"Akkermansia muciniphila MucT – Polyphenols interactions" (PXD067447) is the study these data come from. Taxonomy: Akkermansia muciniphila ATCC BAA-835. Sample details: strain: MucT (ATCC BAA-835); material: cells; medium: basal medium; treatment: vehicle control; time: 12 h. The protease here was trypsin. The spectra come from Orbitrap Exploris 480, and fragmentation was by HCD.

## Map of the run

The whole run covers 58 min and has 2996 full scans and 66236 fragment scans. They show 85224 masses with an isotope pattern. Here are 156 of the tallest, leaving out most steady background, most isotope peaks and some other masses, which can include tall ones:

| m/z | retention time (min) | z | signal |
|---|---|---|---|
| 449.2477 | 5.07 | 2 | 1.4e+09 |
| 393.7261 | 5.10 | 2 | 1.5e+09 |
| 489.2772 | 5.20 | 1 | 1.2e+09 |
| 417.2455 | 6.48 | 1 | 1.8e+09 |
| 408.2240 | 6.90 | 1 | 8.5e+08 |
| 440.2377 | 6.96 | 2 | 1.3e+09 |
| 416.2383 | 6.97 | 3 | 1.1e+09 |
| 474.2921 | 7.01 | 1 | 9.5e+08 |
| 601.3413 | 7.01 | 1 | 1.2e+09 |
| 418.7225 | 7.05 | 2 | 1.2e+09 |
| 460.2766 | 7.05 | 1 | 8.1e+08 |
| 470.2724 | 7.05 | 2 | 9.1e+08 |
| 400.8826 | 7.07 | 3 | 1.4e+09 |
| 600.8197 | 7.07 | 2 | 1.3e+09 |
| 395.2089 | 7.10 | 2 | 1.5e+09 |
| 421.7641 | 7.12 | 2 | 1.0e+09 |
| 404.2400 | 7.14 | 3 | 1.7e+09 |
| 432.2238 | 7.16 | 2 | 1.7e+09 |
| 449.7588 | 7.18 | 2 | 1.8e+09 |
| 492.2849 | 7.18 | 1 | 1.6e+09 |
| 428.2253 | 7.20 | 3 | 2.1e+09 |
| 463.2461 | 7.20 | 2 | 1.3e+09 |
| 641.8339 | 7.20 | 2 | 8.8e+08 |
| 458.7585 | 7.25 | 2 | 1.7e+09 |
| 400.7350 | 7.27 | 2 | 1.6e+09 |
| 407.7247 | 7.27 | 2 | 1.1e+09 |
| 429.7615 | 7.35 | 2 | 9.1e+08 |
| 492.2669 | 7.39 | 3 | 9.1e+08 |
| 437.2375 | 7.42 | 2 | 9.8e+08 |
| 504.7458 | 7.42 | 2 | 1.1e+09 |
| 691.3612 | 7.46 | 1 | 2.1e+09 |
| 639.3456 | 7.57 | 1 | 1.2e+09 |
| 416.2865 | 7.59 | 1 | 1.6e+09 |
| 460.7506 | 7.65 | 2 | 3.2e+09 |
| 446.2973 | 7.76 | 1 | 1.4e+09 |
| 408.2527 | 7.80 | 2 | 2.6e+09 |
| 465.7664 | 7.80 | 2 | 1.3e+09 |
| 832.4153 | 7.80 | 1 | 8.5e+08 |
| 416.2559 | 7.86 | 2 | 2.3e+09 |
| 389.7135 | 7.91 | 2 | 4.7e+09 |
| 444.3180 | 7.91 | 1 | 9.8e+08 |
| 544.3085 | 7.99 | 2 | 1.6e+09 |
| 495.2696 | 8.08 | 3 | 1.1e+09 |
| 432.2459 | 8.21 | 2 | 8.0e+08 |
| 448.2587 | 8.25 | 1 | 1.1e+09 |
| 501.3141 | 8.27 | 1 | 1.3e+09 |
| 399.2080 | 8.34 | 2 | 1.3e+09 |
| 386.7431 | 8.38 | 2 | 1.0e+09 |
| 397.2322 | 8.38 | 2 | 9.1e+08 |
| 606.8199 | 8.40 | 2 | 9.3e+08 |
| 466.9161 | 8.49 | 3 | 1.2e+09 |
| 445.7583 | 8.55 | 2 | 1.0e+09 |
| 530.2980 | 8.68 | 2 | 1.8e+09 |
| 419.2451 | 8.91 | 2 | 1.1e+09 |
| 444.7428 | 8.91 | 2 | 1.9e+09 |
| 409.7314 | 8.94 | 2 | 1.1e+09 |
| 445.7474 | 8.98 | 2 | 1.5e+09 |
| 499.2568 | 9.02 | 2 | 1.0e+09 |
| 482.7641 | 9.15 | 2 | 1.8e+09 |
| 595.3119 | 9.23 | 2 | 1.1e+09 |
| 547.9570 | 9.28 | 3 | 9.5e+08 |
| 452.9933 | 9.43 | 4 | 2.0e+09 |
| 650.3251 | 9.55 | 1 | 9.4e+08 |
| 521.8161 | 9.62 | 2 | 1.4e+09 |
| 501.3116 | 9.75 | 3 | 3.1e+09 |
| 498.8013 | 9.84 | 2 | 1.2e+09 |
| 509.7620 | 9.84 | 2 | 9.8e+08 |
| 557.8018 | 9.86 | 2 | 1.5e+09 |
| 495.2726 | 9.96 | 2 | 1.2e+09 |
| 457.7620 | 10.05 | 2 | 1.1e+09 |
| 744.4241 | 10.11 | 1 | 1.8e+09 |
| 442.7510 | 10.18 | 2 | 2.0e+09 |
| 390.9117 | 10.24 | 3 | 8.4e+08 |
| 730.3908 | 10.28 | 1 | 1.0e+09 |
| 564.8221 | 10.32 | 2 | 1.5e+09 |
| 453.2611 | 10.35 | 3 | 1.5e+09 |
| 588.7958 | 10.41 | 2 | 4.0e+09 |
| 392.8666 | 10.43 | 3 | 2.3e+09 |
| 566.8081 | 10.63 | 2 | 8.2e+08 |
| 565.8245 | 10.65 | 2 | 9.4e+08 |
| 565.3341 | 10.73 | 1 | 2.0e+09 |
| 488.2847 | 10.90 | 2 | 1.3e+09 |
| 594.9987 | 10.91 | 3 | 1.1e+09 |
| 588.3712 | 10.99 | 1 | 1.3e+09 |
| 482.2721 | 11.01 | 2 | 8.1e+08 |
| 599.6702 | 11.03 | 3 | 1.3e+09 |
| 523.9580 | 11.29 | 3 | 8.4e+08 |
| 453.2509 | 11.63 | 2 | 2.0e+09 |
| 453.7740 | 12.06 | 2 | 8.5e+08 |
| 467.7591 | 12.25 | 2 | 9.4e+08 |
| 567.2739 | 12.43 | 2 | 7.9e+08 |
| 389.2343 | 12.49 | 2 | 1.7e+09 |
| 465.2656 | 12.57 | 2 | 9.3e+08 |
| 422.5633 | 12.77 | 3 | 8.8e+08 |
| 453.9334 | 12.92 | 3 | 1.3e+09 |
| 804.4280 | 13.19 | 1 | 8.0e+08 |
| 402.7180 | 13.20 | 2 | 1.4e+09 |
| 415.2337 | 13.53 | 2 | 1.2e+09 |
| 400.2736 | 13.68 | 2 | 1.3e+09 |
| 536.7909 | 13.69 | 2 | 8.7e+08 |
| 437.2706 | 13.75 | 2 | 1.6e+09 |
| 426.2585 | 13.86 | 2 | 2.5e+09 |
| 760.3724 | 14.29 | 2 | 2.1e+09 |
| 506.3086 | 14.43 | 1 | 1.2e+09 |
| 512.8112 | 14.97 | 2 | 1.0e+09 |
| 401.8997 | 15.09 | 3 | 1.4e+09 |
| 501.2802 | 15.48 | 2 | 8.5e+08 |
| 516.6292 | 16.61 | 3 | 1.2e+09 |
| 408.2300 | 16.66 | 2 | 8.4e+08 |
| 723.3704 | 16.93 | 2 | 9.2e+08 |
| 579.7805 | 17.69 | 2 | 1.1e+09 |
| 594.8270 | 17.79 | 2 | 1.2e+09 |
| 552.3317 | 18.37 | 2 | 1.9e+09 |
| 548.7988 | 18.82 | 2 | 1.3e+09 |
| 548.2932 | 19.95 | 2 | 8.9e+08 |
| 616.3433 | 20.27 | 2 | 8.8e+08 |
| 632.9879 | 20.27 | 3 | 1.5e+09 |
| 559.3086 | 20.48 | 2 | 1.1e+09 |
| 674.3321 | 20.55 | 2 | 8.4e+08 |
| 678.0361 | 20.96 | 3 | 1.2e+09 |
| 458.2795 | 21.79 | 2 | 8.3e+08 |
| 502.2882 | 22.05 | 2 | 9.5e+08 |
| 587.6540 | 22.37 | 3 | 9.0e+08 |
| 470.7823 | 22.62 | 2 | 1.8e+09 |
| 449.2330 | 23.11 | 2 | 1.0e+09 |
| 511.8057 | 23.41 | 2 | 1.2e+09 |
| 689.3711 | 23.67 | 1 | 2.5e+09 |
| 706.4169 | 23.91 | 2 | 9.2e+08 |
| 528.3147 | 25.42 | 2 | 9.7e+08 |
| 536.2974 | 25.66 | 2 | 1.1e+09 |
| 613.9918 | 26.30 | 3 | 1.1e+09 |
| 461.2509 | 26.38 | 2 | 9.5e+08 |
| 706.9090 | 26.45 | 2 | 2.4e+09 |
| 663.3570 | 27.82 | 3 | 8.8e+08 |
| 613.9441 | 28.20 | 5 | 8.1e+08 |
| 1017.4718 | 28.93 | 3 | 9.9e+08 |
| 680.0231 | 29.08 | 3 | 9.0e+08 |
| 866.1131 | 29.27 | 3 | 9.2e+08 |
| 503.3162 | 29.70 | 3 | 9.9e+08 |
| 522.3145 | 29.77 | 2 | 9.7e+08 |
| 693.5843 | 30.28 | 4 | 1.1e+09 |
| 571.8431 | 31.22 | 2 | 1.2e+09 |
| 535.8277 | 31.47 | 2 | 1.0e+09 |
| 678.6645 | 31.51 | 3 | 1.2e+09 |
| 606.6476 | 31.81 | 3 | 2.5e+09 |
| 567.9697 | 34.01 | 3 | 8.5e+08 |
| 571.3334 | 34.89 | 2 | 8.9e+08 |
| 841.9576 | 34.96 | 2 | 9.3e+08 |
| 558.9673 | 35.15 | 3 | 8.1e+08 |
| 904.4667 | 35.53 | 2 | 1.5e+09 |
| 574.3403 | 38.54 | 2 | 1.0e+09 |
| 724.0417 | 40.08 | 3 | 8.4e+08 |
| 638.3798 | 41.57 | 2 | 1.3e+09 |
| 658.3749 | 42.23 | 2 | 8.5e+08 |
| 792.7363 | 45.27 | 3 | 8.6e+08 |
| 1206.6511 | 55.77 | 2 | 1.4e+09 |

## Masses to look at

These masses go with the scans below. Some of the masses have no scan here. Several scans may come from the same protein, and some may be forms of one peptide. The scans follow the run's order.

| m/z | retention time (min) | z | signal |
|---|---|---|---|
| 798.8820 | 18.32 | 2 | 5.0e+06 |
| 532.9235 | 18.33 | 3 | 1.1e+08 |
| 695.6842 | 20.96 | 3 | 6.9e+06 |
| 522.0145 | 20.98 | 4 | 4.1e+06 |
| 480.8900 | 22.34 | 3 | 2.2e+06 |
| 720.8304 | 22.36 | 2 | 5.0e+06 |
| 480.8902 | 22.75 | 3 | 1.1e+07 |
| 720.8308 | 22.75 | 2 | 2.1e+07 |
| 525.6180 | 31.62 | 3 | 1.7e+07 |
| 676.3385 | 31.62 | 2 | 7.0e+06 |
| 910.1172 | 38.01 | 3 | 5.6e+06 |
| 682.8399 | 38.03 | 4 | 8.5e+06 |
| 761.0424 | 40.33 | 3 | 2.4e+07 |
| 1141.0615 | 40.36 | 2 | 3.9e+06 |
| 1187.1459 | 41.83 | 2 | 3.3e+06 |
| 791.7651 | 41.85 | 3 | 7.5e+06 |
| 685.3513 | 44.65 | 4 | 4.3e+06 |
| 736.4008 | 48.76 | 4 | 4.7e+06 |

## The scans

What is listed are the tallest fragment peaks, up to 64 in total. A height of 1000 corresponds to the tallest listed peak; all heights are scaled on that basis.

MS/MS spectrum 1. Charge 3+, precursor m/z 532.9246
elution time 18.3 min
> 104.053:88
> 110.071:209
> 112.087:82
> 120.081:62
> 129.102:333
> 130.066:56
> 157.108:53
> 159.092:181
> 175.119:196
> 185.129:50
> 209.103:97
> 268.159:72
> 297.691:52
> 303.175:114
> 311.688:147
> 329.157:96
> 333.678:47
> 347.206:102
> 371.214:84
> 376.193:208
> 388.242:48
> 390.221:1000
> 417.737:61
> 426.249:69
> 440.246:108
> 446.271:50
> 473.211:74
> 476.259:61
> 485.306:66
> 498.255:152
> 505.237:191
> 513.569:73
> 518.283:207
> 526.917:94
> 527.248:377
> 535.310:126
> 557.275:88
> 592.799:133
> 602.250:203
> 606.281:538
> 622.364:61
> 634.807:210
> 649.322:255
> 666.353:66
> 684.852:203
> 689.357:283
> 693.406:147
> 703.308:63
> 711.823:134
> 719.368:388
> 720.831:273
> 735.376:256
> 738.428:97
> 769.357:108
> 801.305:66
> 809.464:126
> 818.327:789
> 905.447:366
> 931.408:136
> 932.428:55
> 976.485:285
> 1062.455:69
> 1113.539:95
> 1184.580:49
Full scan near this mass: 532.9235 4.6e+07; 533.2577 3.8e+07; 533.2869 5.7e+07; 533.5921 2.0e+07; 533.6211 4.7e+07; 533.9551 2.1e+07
Peaks accounted for:
| m/z | ion |
|---|---|
| 175.119 | y1 +R |
| 388.242 | y3 +GR |
| 535.310 | y4 +F |
| 268.159 | y4^2 |
| 666.353 | y5 +M |
| 333.678 | y5^2 |
| 390.221 | y6^2 +L |
| 498.255 | y8^2 +TD |
| 634.807 | y11^2 +SGE |
| 720.831 | y13^2 +GD |
| 329.157 | b3 +RGD |
| 473.211 | b5 +SG |
| 602.250 | b6 +E |
| 703.308 | b7 +T |
| 818.327 | b8 +D |
| 931.408 | b9 +L |
| 1062.455 | b10 +M |
| 711.823 | b13^2 +FGR |
| 157.108 | y1-H2O |
| 371.214 | y3-NH3 |
| 518.283 | y4-NH3 |
| 649.322 | y5-NH3 |
| 801.305 | b8-NH3 |
| 526.917 | p-H2O^3 |
| 527.248 | p-NH3^3 |
| 104.053 | imm(M) |
| 112.087 | imm(R-NH3) |
| 120.081 | imm(F) |
Ranked matches: {"RGDSGETDLMFGRR": 0.99}
Probably co-isolated: KTAIAHAWLTEGSGR/3 at m/z 533.29, with y4 376.193, b5 485.306, y5 505.237, y6 606.281, b6 622.364, b7 693.406, y7 719.368, y8 905.447, y9 976.485, y10 1113.539, y11 1184.580

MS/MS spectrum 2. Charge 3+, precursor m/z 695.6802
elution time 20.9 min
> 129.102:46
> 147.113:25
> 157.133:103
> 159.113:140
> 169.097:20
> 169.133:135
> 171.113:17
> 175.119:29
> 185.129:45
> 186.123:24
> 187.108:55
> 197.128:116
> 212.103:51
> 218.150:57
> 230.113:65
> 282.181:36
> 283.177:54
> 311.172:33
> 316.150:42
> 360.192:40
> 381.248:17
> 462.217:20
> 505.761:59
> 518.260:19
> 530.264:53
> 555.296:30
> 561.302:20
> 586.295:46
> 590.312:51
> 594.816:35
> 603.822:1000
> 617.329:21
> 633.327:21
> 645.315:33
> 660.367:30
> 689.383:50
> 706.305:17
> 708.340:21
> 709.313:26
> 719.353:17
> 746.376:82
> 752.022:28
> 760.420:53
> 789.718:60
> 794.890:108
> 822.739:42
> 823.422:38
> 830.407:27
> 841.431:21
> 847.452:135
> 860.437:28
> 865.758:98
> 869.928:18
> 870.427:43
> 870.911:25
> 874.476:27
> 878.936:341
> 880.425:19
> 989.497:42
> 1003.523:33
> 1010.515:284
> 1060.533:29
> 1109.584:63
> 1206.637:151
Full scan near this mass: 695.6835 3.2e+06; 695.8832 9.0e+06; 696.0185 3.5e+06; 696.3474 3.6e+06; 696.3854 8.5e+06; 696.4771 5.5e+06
Peaks accounted for:
| m/z | ion |
|---|---|
| 175.119 | y1 +R |
| 794.890 | y13^2 |
| 830.407 | y14^2 +A |
| 878.936 | y15^2 +P |
| 230.113 | b3 +AGT |
| 869.928 | y15-H2O^2 |
| 870.427 | y15-NH3^2 |
| 212.103 | b3-H2O |
| 311.172 | b4-H2O |
Ranked matches: {"AGTVPAPSHTDIDYSRLER": 0.90}

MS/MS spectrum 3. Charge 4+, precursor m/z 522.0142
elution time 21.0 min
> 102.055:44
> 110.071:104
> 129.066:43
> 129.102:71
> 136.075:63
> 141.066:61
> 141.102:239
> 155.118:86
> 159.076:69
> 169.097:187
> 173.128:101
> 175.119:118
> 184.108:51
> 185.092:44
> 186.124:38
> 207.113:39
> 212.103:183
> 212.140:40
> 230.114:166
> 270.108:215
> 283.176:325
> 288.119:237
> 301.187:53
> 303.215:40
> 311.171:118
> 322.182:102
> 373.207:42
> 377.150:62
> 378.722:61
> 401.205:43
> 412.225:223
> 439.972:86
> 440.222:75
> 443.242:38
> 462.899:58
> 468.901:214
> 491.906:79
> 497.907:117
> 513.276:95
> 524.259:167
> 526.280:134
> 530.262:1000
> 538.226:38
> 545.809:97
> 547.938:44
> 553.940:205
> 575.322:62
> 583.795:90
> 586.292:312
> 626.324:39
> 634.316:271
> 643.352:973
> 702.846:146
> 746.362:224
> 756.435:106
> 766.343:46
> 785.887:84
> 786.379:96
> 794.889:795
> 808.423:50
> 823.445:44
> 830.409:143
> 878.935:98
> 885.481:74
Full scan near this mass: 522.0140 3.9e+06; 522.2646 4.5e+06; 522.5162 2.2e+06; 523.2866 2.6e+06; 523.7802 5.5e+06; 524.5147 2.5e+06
The same neutral mass as scan 2, in a different charge state and at about the same time. Recurring here: scan 2's b3, y1, y13^2, y14^2 and y15^2.
Peaks accounted for:
| m/z | ion |
|---|---|
| 175.119 | y1 +R |
| 823.445 | y6 |
| 412.225 | y6^2 |
| 526.280 | y8^2 +ID |
| 583.795 | y9^2 +D |
| 634.316 | y10^2 +T |
| 702.846 | y11^2 +H |
| 468.901 | y11^3 |
| 746.362 | y12^2 +S |
| 497.907 | y12^3 |
| 794.889 | y13^2 +P |
| 530.262 | y13^3 |
| 830.409 | y14^2 +A |
| 553.940 | y14^3 |
| 878.935 | y15^2 +P |
| 586.292 | y15^3 |
| 129.066 | b2 +AG |
| 230.114 | b3 +T |
| 643.352 | y5-NH3 |
| 322.182 | y5-NH3^2 |
| 785.887 | y13-H2O^2 |
| 786.379 | y13-NH3^2 |
| 212.103 | b3-H2O |
| 311.171 | b4-H2O |
| 141.066 | int. GT-H2O |
| 141.102 | int. PA-CO |
| 159.076 | int. GT |
| 169.097 | int. PA |
| 185.092 | int. PS |
| 538.226 | int. PSHTD |
| 102.055 | imm(E) |
| 110.071 | imm(H) |
| 136.075 | imm(Y) |
Ranked matches: {"AGTVPAPSHTDIDYSRLER": 0.99}

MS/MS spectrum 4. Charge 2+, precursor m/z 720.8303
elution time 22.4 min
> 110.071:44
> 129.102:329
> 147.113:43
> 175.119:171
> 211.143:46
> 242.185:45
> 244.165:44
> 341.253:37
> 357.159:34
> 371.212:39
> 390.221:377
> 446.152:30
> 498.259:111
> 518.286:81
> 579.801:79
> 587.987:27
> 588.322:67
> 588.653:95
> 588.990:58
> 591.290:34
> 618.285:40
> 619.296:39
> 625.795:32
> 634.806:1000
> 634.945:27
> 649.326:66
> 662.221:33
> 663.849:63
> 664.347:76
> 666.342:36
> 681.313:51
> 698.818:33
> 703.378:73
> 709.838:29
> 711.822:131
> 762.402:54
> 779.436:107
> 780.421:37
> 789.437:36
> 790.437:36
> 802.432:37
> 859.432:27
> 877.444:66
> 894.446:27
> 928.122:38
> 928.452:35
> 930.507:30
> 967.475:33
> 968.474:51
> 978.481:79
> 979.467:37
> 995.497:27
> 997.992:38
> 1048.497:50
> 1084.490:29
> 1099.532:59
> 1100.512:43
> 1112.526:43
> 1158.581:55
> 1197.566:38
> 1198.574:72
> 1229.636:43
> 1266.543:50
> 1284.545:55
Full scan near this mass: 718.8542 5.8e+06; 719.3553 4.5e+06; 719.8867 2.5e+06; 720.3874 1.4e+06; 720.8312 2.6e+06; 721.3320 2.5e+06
Relative to scan 1, this peptide measures about 156.11 Da lighter. Recurring here: scan 1's y1, y5, y6^2, y8^2 and y11^2. Shifted by that mass: scan 1's b6 to 446.152 (b5 here), b8 to 662.221 (b7 here).
Peaks accounted for:
| m/z | ion |
|---|---|
| 175.119 | y1 +R |
| 666.342 | y5 |
| 779.436 | y6 +L |
| 390.221 | y6^2 |
| 995.497 | y8 +TD |
| 498.259 | y8^2 |
| 591.290 | y10^2 +GE |
| 634.806 | y11^2 +S |
| 446.152 | b5 |
| 662.221 | b7 +TD |
| 1266.543 | b12 |
| 371.212 | y3-NH3 |
| 518.286 | y4-NH3 |
| 649.326 | y5-NH3 |
| 762.402 | y6-NH3 |
| 877.444 | y7-NH3 |
| 978.481 | y8-NH3 |
| 625.795 | y11-H2O^2 |
| 711.822 | p-H2O^2 |
Ranked matches: {"GDSGETDLMFGRR": 0.99}

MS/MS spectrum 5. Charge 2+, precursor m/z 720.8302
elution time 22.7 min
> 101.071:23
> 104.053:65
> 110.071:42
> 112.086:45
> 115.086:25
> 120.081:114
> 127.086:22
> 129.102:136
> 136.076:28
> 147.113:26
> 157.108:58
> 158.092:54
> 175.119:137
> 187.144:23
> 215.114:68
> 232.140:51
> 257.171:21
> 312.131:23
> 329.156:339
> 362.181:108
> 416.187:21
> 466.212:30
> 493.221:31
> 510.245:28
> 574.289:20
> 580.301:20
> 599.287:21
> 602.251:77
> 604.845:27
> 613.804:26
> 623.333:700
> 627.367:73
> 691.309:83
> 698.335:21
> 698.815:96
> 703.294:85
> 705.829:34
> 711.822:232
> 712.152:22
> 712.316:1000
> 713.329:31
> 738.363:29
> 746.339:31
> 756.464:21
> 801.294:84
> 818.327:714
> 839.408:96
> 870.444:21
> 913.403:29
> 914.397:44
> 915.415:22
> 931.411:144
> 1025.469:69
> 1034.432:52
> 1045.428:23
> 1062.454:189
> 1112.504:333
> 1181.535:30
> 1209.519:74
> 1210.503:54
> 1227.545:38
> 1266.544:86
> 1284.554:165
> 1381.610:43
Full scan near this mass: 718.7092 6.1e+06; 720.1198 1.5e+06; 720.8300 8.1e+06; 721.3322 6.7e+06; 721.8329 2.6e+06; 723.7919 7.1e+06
Relative to scan 1, this peptide measures about 156.11 Da lighter. Recurring here: that scan's b3, b6, b7, b8, b9, b10 and y1. Shifted by that mass: that scan's y3 to 232.140 (y2 here), y5 to 510.245 (y4 here).
Peaks accounted for:
| m/z | ion |
|---|---|
| 175.119 | y1 +R |
| 232.140 | y2 +G |
| 510.245 | y4 +MF |
| 623.333 | y5 +L |
| 738.363 | y6 +D |
| 839.408 | y7 +T |
| 1025.469 | y9 +GE |
| 1112.504 | y10 +S |
| 1227.545 | y11 +D |
| 1284.554 | y12 +G |
| 329.156 | b3 +RGD |
| 416.187 | b4 +S |
| 602.251 | b6 +GE |
| 703.294 | b7 +T |
| 818.327 | b8 +D |
| 931.411 | b9 +L |
| 466.212 | b9^2 |
| 1062.454 | b10 +M |
| 1209.519 | b11 +F |
| 1266.544 | b12 +G |
| 157.108 | y1-H2O |
| 158.092 | y1-NH3 |
| 215.114 | y2-NH3 |
| 362.181 | y3-NH3 |
| 493.221 | y4-NH3 |
| 1210.503 | y11-NH3 |
| 312.131 | b3-NH3 |
| 801.294 | b8-NH3 |
| 913.403 | b9-H2O |
| 1045.428 | b10-NH3 |
| 711.822 | p-H2O^2 |
| 712.316 | p-NH3^2 |
| 104.053 | imm(M) |
| 112.086 | imm(R-NH3) |
| 120.081 | imm(F) |
Ranked matches: {"RGDSGETDLMFGR": 0.99}

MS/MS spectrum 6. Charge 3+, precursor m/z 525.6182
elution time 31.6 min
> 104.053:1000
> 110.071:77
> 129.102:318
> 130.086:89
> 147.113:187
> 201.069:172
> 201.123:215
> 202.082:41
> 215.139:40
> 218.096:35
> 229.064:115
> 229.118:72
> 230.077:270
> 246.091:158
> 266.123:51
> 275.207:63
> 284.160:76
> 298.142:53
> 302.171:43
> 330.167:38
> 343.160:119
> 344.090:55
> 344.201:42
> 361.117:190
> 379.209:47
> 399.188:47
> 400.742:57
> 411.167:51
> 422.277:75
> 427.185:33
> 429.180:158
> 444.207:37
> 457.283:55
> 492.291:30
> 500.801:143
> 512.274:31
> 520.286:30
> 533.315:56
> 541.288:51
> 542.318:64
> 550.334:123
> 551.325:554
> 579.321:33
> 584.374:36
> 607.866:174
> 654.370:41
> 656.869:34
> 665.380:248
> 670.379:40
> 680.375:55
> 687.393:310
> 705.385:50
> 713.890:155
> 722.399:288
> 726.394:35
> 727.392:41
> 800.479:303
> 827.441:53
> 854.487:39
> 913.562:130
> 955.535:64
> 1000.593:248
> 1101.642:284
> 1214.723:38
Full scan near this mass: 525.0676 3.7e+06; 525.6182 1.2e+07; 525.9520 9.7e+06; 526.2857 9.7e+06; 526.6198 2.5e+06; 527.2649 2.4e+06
Peaks accounted for:
| m/z | ion |
|---|---|
| 147.113 | y1 +K |
| 275.207 | y2 +K |
| 422.277 | y3 +F |
| 550.334 | y4 +Q |
| 687.393 | y5 +H |
| 344.201 | y5^2 |
| 800.479 | y6 +L |
| 400.742 | y6^2 |
| 913.562 | y7 +I |
| 457.283 | y7^2 |
| 1000.593 | y8 +S |
| 500.801 | y8^2 |
| 1101.642 | y9 +T |
| 551.325 | y9^2 |
| 1214.723 | y10 +I |
| 607.866 | y10^2 |
| 665.380 | y11^2 +D |
| 722.399 | y12^2 +N |
| 246.091 | b2 +MN |
| 361.117 | b3 +D |
| 129.102 | y1-H2O |
| 130.086 | y1-NH3 |
| 492.291 | y8-NH3^2 |
| 542.318 | y9-H2O^2 |
| 656.869 | y11-NH3^2 |
| 713.890 | y12-NH3^2 |
| 229.064 | b2-NH3 |
| 344.090 | b3-NH3 |
| 218.096 | a2 |
| 201.123 | int. SI |
| 202.082 | int. ND-CO |
| 215.139 | int. IT |
| 229.118 | int. DI |
| 230.077 | int. ND |
| 266.123 | int. HQ |
| 284.160 | int. ITS-H2O |
| 302.171 | int. ITS |
| 330.167 | int. DIT |
| 343.160 | int. NDI |
| 379.209 | int. LHQ |
| 444.207 | int. NDIT |
| 541.288 | int. HQFK |
| 104.053 | imm(M) |
| 110.071 | imm(H) |
Ranked matches: {"MNDITSILHQFKK": 0.99}

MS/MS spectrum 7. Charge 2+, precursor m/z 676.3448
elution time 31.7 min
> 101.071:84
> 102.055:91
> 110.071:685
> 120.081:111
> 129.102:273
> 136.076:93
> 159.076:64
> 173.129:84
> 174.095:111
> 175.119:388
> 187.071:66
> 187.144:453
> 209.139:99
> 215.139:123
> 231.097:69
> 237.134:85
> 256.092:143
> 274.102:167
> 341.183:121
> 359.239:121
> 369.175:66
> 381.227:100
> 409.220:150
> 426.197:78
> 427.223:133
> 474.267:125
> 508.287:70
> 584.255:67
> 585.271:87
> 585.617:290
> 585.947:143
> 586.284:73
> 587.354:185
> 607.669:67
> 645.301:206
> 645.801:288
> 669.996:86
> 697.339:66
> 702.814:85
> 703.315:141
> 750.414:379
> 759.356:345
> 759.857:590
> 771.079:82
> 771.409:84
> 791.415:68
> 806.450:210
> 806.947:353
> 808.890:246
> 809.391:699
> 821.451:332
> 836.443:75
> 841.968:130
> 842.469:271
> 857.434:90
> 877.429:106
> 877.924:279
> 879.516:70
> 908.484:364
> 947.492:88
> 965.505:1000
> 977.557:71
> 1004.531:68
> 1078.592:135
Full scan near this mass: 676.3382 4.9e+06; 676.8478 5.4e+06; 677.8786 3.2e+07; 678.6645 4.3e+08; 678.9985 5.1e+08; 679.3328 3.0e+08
Peaks accounted for:
| m/z | ion |
|---|---|
| 175.119 | y1 +R |
| 359.239 | y3 +LA |
| 474.267 | y4 +D |
| 587.354 | y5 +L |
| 750.414 | y6 +Y |
| 821.451 | y7 +A |
| 908.484 | y8 +S |
| 965.505 | y9 +G |
| 1078.592 | y10 +L |
| 187.071 | b2 +EG |
| 274.102 | b3 +S |
| 947.492 | y9-H2O |
| 256.092 | b3-H2O |
| 369.175 | b4-H2O |
| 426.197 | b5-H2O |
| 102.055 | a1 |
| 159.076 | a2 |
| 136.076 | imm(Y) |
Ranked matches: {"EGSLGSAYLDLAR": 0.99}

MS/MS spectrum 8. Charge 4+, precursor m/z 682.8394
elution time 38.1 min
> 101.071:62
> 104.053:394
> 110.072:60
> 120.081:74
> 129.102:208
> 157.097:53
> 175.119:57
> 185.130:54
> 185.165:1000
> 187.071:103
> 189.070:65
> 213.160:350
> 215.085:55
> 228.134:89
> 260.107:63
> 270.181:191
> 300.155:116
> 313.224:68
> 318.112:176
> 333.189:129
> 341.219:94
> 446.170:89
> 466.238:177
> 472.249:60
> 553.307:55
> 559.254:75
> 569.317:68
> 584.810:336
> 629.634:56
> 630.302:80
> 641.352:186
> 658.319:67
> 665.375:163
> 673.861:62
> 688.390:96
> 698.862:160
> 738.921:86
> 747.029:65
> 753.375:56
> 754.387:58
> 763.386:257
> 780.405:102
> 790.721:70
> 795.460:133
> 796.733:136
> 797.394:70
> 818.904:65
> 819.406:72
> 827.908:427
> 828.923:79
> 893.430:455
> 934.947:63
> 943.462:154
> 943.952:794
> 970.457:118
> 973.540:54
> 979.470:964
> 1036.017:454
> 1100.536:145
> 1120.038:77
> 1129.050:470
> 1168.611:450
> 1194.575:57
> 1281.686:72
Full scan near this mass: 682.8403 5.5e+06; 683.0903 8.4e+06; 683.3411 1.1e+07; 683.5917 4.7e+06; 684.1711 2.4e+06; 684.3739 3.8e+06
Peaks accounted for:
| m/z | ion |
|---|---|
| 175.119 | y1 +R |
| 466.238 | y4 +GYA |
| 665.375 | y6 +AK |
| 333.189 | y6^2 |
| 780.405 | y7 +D |
| 943.462 | y8 +Y |
| 1168.611 | y10 +PK |
| 584.810 | y10^2 |
| 1281.686 | y11 +L |
| 641.352 | y11^2 |
| 698.862 | y12^2 +D |
| 763.386 | y13^2 +E |
| 827.908 | y14^2 +E |
| 943.952 | y16^2 +TM |
| 629.634 | y16^3 |
| 979.470 | y17^2 +A |
| 1036.017 | y18^2 +L |
| 1100.536 | y19^2 +E |
| 1129.050 | y20^2 +G |
| 1194.575 | y21^2 +M |
| 213.160 | b2 +LV |
| 270.181 | b3 +G |
| 341.219 | b4 +A |
| 658.319 | b7 +MGE |
| 893.430 | b17^2 |
| 754.387 | y13-H2O^2 |
| 818.904 | y14-H2O^2 |
| 819.406 | y14-NH3^2 |
| 934.947 | y16-H2O^2 |
| 970.457 | y17-H2O^2 |
| 1120.038 | y20-H2O^2 |
| 185.165 | a2 |
| 313.224 | a4 |
| 129.102 | int. VG-CO |
| 157.097 | int. VG |
| 185.130 | int. LA |
| 187.071 | int. GE |
| 189.070 | int. MG |
| 228.134 | int. VGA |
| 260.107 | int. GAM |
| 300.155 | int. GEL |
| 318.112 | int. MGE |
| 104.053 | imm(M) |
Ranked matches: {"LVGAMGELATMEEDLPKYDAKGYAR": 0.99}

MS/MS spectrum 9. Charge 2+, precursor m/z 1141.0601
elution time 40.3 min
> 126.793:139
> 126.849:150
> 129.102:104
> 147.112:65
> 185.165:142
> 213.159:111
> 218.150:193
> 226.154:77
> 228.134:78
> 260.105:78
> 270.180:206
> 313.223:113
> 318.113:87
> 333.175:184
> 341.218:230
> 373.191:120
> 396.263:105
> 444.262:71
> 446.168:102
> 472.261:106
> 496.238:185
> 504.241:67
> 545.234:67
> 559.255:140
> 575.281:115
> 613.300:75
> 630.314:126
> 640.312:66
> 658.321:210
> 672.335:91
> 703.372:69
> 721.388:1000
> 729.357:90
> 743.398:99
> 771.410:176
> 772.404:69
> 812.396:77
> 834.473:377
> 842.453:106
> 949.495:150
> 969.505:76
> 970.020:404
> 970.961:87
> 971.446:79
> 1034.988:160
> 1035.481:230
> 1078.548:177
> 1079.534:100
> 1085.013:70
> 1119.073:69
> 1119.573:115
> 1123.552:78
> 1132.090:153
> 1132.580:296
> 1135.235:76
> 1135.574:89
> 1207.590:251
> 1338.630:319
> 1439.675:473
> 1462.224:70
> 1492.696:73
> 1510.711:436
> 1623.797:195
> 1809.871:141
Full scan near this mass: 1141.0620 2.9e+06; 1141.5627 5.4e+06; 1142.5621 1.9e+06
Against scan 8, this peptide measures about 447.22 Da lighter. The peaks in common include scan 8's b2, b3, b4 and b7. Moved by the same mass: scan 8's y6 to 218.150 (y2 here), y7 to 333.175 (y3 here), y8 to 496.238 (y4 here), y10 to 721.388 (y6 here), y11 to 834.473 (y7 here).
Peaks accounted for:
| m/z | ion |
|---|---|
| 147.112 | y1 +K |
| 218.150 | y2 +A |
| 333.175 | y3 +D |
| 496.238 | y4 +Y |
| 721.388 | y6 +PK |
| 834.473 | y7 +L |
| 949.495 | y8 +D |
| 1078.548 | y9 +E |
| 1207.590 | y10 +E |
| 1338.630 | y11 +M |
| 1439.675 | y12 +T |
| 1510.711 | y13 +A |
| 1623.797 | y14 +L |
| 812.396 | y14^2 |
| 1809.871 | y16 +GE |
| 970.961 | y17^2 +M |
| 1034.988 | y19^2 +GA |
| 213.159 | b2 +LV |
| 270.180 | b3 +G |
| 341.218 | b4 +A |
| 472.261 | b5 +M |
| 658.321 | b7 +GE |
| 771.410 | b8 +L |
| 842.453 | b9 +A |
| 129.102 | y1-H2O |
| 703.372 | y6-H2O |
| 1492.696 | y13-H2O |
| 640.312 | b7-H2O |
| 185.165 | a2 |
| 313.223 | a4 |
| 444.262 | a5 |
| 226.154 | int. PK |
| 228.134 | int. VGA |
| 260.105 | int. GAM |
| 318.113 | int. MGE |
| 575.281 | int. PKYDA |
| 1035.481 | y19^2 iso1 |
Ranked matches: {"LVGAMGELATMEEDLPKYDAK": 0.99}

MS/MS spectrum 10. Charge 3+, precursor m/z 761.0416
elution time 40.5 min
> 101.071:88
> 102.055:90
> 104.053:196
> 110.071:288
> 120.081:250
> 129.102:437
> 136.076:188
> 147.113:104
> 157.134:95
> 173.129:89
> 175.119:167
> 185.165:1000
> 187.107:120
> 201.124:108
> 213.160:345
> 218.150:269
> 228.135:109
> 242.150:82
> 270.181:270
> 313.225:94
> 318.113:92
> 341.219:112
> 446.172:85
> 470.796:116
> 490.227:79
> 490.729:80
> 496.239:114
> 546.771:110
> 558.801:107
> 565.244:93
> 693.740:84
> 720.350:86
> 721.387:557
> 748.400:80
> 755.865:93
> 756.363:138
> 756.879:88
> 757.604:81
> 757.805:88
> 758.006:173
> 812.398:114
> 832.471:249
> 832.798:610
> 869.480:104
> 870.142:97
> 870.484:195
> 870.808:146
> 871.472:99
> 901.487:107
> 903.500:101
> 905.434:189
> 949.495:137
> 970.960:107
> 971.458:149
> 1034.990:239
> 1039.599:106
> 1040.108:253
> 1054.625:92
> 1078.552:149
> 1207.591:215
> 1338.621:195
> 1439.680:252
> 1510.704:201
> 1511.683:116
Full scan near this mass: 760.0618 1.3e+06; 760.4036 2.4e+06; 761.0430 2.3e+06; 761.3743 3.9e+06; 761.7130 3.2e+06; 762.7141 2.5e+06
Same neutral mass as scan 9, at another charge and at about the same time. The peaks in common include that scan's y9, y10, y11, y12, y13, y14^2, y17^2 and y19^2.
Peaks accounted for:
| m/z | ion |
|---|---|
| 147.113 | y1 +K |
| 218.150 | y2 +A |
| 496.239 | y4 +YD |
| 721.387 | y6 +PK |
| 949.495 | y8 +DL |
| 1078.552 | y9 +E |
| 1207.591 | y10 +E |
| 1338.621 | y11 +M |
| 1439.680 | y12 +T |
| 720.350 | y12^2 |
| 1510.704 | y13 +A |
| 755.865 | y13^2 |
| 812.398 | y14^2 +L |
| 905.434 | y16^2 +GE |
| 970.960 | y17^2 +M |
| 1034.990 | y19^2 +GA |
| 213.160 | b2 +LV |
| 270.181 | b3 +G |
| 341.219 | b4 +A |
| 129.102 | y1-H2O |
| 201.124 | y2-NH3 |
| 185.165 | a2 |
| 313.225 | a4 |
| 228.135 | int. VGA |
| 318.113 | int. MGE |
| 102.055 | imm(E) |
| 104.053 | imm(M) |
| 136.076 | imm(Y) |
| 756.363 | y13^2 iso1 |
| 971.458 | y17^2 iso1 |
Ranked matches: {"LVGAMGELATMEEDLPKYDAK": 0.99}

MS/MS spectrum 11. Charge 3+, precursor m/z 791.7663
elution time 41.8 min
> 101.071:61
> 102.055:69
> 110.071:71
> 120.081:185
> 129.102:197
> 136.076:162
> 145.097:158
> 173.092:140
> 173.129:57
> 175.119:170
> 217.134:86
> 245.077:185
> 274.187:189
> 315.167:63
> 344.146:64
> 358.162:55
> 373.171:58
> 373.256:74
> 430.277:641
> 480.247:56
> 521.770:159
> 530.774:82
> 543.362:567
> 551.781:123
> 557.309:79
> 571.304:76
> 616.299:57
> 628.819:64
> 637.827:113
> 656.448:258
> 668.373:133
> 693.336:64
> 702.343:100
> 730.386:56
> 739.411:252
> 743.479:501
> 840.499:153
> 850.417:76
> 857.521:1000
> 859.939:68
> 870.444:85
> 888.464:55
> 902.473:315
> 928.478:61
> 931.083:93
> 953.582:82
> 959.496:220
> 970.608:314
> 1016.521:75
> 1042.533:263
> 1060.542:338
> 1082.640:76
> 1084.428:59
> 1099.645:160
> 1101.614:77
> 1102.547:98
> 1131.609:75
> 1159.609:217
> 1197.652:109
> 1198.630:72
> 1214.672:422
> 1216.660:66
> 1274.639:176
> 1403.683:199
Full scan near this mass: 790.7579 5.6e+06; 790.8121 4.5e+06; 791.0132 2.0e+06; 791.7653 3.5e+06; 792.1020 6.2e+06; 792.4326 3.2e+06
Peaks accounted for:
| m/z | ion |
|---|---|
| 175.119 | y1 +R |
| 274.187 | y2 +V |
| 373.256 | y3 +V |
| 430.277 | y4 +G |
| 543.362 | y5 +I |
| 656.448 | y6 +L |
| 743.479 | y7 +S |
| 857.521 | y8 +N |
| 970.608 | y9 +L |
| 1099.645 | y10 +E |
| 1214.672 | y11 +D |
| 173.092 | b2 +TA |
| 668.373 | b6 |
| 739.411 | b7 +A |
| 902.473 | b8 +Y |
| 959.496 | b9 +G |
| 480.247 | b9^2 |
| 1060.542 | b10 +T |
| 530.774 | b10^2 |
| 1159.609 | b11 +V |
| 1274.639 | b12 +D |
| 637.827 | b12^2 |
| 1403.683 | b13 +E |
| 702.343 | b13^2 |
| 840.499 | y8-NH3 |
| 953.582 | y9-NH3 |
| 1197.652 | y11-NH3 |
| 1042.533 | b10-H2O |
| 521.770 | b10-H2O^2 |
| 571.304 | b11-H2O^2 |
| 628.819 | b12-H2O^2 |
| 693.336 | b13-H2O^2 |
| 850.417 | b16-H2O^2 |
| 145.097 | a2 |
| 1131.609 | a11 |
| 245.077 | int. DE |
| 315.167 | int. LNS |
| 344.146 | int. VDE |
| 358.162 | int. DEL |
| 373.171 | int. GTVD |
| 730.386 | int. PRIEAY |
| 102.055 | imm(E) |
| 136.076 | imm(Y) |
Ranked matches: {"TAPRIEAYGTVDELNSLIGVVR": 0.99}

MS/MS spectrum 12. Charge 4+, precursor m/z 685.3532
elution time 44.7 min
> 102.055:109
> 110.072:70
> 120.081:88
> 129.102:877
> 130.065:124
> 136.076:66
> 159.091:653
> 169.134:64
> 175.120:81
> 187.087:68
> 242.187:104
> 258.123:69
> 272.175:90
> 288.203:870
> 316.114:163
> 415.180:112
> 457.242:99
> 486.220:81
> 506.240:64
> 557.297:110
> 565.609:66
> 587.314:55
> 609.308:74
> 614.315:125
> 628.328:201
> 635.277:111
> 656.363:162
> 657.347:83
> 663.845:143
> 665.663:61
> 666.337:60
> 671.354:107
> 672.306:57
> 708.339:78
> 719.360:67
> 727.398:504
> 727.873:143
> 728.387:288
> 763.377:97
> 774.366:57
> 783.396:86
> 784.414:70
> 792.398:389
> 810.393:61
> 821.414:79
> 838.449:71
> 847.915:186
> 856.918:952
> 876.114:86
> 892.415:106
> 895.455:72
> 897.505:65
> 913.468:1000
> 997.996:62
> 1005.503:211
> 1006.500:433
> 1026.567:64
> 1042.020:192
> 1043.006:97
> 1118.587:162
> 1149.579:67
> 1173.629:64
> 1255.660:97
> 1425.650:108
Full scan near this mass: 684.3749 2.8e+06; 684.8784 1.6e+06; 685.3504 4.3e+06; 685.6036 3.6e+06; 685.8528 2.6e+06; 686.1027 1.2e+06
Peaks accounted for:
| m/z | ion |
|---|---|
| 175.120 | y1 +R |
| 288.203 | y2 +I |
| 506.240 | y4 +CD |
| 635.277 | y5 +E |
| 763.377 | y6 +K |
| 892.415 | y7 +E |
| 1005.503 | y8 +L |
| 1118.587 | y9 +L |
| 1255.660 | y10 +H |
| 628.328 | y10^2 |
| 663.845 | y11^2 +A |
| 727.873 | y12^2 +Q |
| 792.398 | y13^2 +E |
| 856.918 | y14^2 +E |
| 609.308 | y15^3 +L |
| 1006.500 | y16^2 +W |
| 1042.020 | y17^2 +A |
| 242.187 | b2 +IK |
| 557.297 | b5 +AED |
| 656.363 | b6 +V |
| 727.398 | b7 +A |
| 913.468 | b8 +W |
| 457.242 | b8^2 |
| 1026.567 | b9 +L |
| 719.360 | y12-NH3^2 |
| 783.396 | y13-H2O^2 |
| 847.915 | y14-H2O^2 |
| 997.996 | y16-NH3^2 |
| 895.455 | b8-H2O |
| 258.123 | int. AW |
| 316.114 | int. AED |
| 415.180 | int. AEDV |
| 102.055 | imm(E) |
| 110.072 | imm(H) |
| 159.091 | imm(W) |
Ranked matches: {"IKAEDVAWLEEQAHLLEKECDIR": 0.99}

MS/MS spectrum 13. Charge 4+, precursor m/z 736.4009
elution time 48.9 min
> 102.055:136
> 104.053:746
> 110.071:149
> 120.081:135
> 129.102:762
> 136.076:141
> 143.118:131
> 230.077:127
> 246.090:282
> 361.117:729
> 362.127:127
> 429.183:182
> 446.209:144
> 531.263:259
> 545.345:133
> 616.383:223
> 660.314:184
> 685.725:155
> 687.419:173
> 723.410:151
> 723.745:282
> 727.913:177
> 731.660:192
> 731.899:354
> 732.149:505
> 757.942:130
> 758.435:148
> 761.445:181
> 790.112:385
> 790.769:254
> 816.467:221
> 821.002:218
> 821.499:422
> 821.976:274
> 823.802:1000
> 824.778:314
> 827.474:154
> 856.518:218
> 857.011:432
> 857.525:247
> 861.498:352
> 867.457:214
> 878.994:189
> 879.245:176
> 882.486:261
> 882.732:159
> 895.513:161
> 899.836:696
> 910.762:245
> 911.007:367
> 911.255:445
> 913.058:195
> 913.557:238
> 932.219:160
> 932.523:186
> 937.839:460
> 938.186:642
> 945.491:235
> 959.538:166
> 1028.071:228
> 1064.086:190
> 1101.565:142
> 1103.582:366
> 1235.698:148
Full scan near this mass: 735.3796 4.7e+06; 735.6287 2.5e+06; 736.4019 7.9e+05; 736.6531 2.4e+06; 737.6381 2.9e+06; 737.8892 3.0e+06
Compared with scan 6, this peptide measures about 1367.74 Da heavier. The peaks in common include that scan's b2 and b3. Moved by the same mass, divided by the ion's charge: that scan's y5^2 to 1028.071 (y18^2 here).
Peaks accounted for:
| m/z | ion |
|---|---|
| 545.345 | y4 |
| 616.383 | y5 +A |
| 687.419 | y6 +A |
| 816.467 | y7 +E |
| 945.491 | y8 +E |
| 1103.582 | y10 +SA |
| 757.942 | y14^2 |
| 821.976 | y15^2 +K |
| 895.513 | y16^2 +F |
| 959.538 | y17^2 +Q |
| 1028.071 | y18^2 +H |
| 685.725 | y18^3 |
| 723.410 | y19^3 +L |
| 790.112 | y21^3 +SI |
| 823.802 | y22^3 +T |
| 861.498 | y23^3 +I |
| 899.836 | y24^3 +D |
| 937.839 | y25^3 +N |
| 246.090 | b2 +MN |
| 361.117 | b3 +D |
| 1064.086 | b19^2 |
| 731.899 | p-H2O^4 |
| 732.149 | p-NH3^4 |
| 230.077 | int. ND |
| 102.055 | imm(E) |
| 104.053 | imm(M) |
| 110.071 | imm(H) |
| 120.081 | imm(F) |
| 723.745 | y19^3 iso1 |
Ranked matches: {"MNDITSILHQFKKGLLSAEEAAEKIR": 0.99}

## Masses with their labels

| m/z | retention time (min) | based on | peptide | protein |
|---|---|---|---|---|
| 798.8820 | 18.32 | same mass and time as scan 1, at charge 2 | RGDSGETDLMFGRR | Corrinoid adenosyltransferase (B2UQL0) |
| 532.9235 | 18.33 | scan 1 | RGDSGETDLMFGRR | Corrinoid adenosyltransferase (B2UQL0) |
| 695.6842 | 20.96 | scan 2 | AGTVPAPSHTDIDYSRLER | NCAIR mutase (PurE)-related protein-like protein (B2ULM7) |
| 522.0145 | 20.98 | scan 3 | AGTVPAPSHTDIDYSRLER | NCAIR mutase (PurE)-related protein-like protein (B2ULM7) |
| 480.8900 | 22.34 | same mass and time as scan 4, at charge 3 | GDSGETDLMFGRR | Corrinoid adenosyltransferase (B2UQL0) |
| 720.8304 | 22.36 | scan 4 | GDSGETDLMFGRR | Corrinoid adenosyltransferase (B2UQL0) |
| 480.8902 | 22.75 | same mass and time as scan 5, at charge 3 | RGDSGETDLMFGR | Corrinoid adenosyltransferase (B2UQL0) |
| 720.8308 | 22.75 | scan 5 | RGDSGETDLMFGR | Corrinoid adenosyltransferase (B2UQL0) |
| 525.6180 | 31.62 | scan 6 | MNDITSILHQFKK | NCAIR mutase (PurE)-related protein-like protein (B2ULM7) |
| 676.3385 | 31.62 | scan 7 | EGSLGSAYLDLAR | Corrinoid adenosyltransferase (B2UQL0) |
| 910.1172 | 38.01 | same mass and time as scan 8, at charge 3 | LVGAMGELATMEEDLPKYDAKGYAR | Corrinoid adenosyltransferase (B2UQL0) |
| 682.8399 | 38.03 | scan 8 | LVGAMGELATMEEDLPKYDAKGYAR | Corrinoid adenosyltransferase (B2UQL0) |
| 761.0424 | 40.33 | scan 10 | LVGAMGELATMEEDLPKYDAK | Corrinoid adenosyltransferase (B2UQL0) |
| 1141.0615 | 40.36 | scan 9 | LVGAMGELATMEEDLPKYDAK | Corrinoid adenosyltransferase (B2UQL0) |
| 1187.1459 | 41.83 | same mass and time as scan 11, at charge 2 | TAPRIEAYGTVDELNSLIGVVR | Corrinoid adenosyltransferase (B2UQL0) |
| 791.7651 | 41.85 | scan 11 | TAPRIEAYGTVDELNSLIGVVR | Corrinoid adenosyltransferase (B2UQL0) |
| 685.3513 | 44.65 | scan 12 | IKAEDVAWLEEQAHLLEKECDIR | Corrinoid adenosyltransferase (B2UQL0) |
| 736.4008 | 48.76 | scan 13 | MNDITSILHQFKKGLLSAEEAAEKIR | NCAIR mutase (PurE)-related protein-like protein (B2ULM7) |

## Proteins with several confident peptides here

- Scans 1, 4, 5, 7, 8, 9, 10, 11 and 12: 8 peptides of Corrinoid adenosyltransferase (Amuc_0913, B2UQL0). These scans cover residues 7-20, 24-45, 64-111 and 121-133 of its 185 residues.
- Scans 2, 3, 6 and 13: 3 peptides of NCAIR mutase (PurE)-related protein-like protein (Amuc_1594, B2ULM7). These scans cover residues 1-45 of its 251 residues.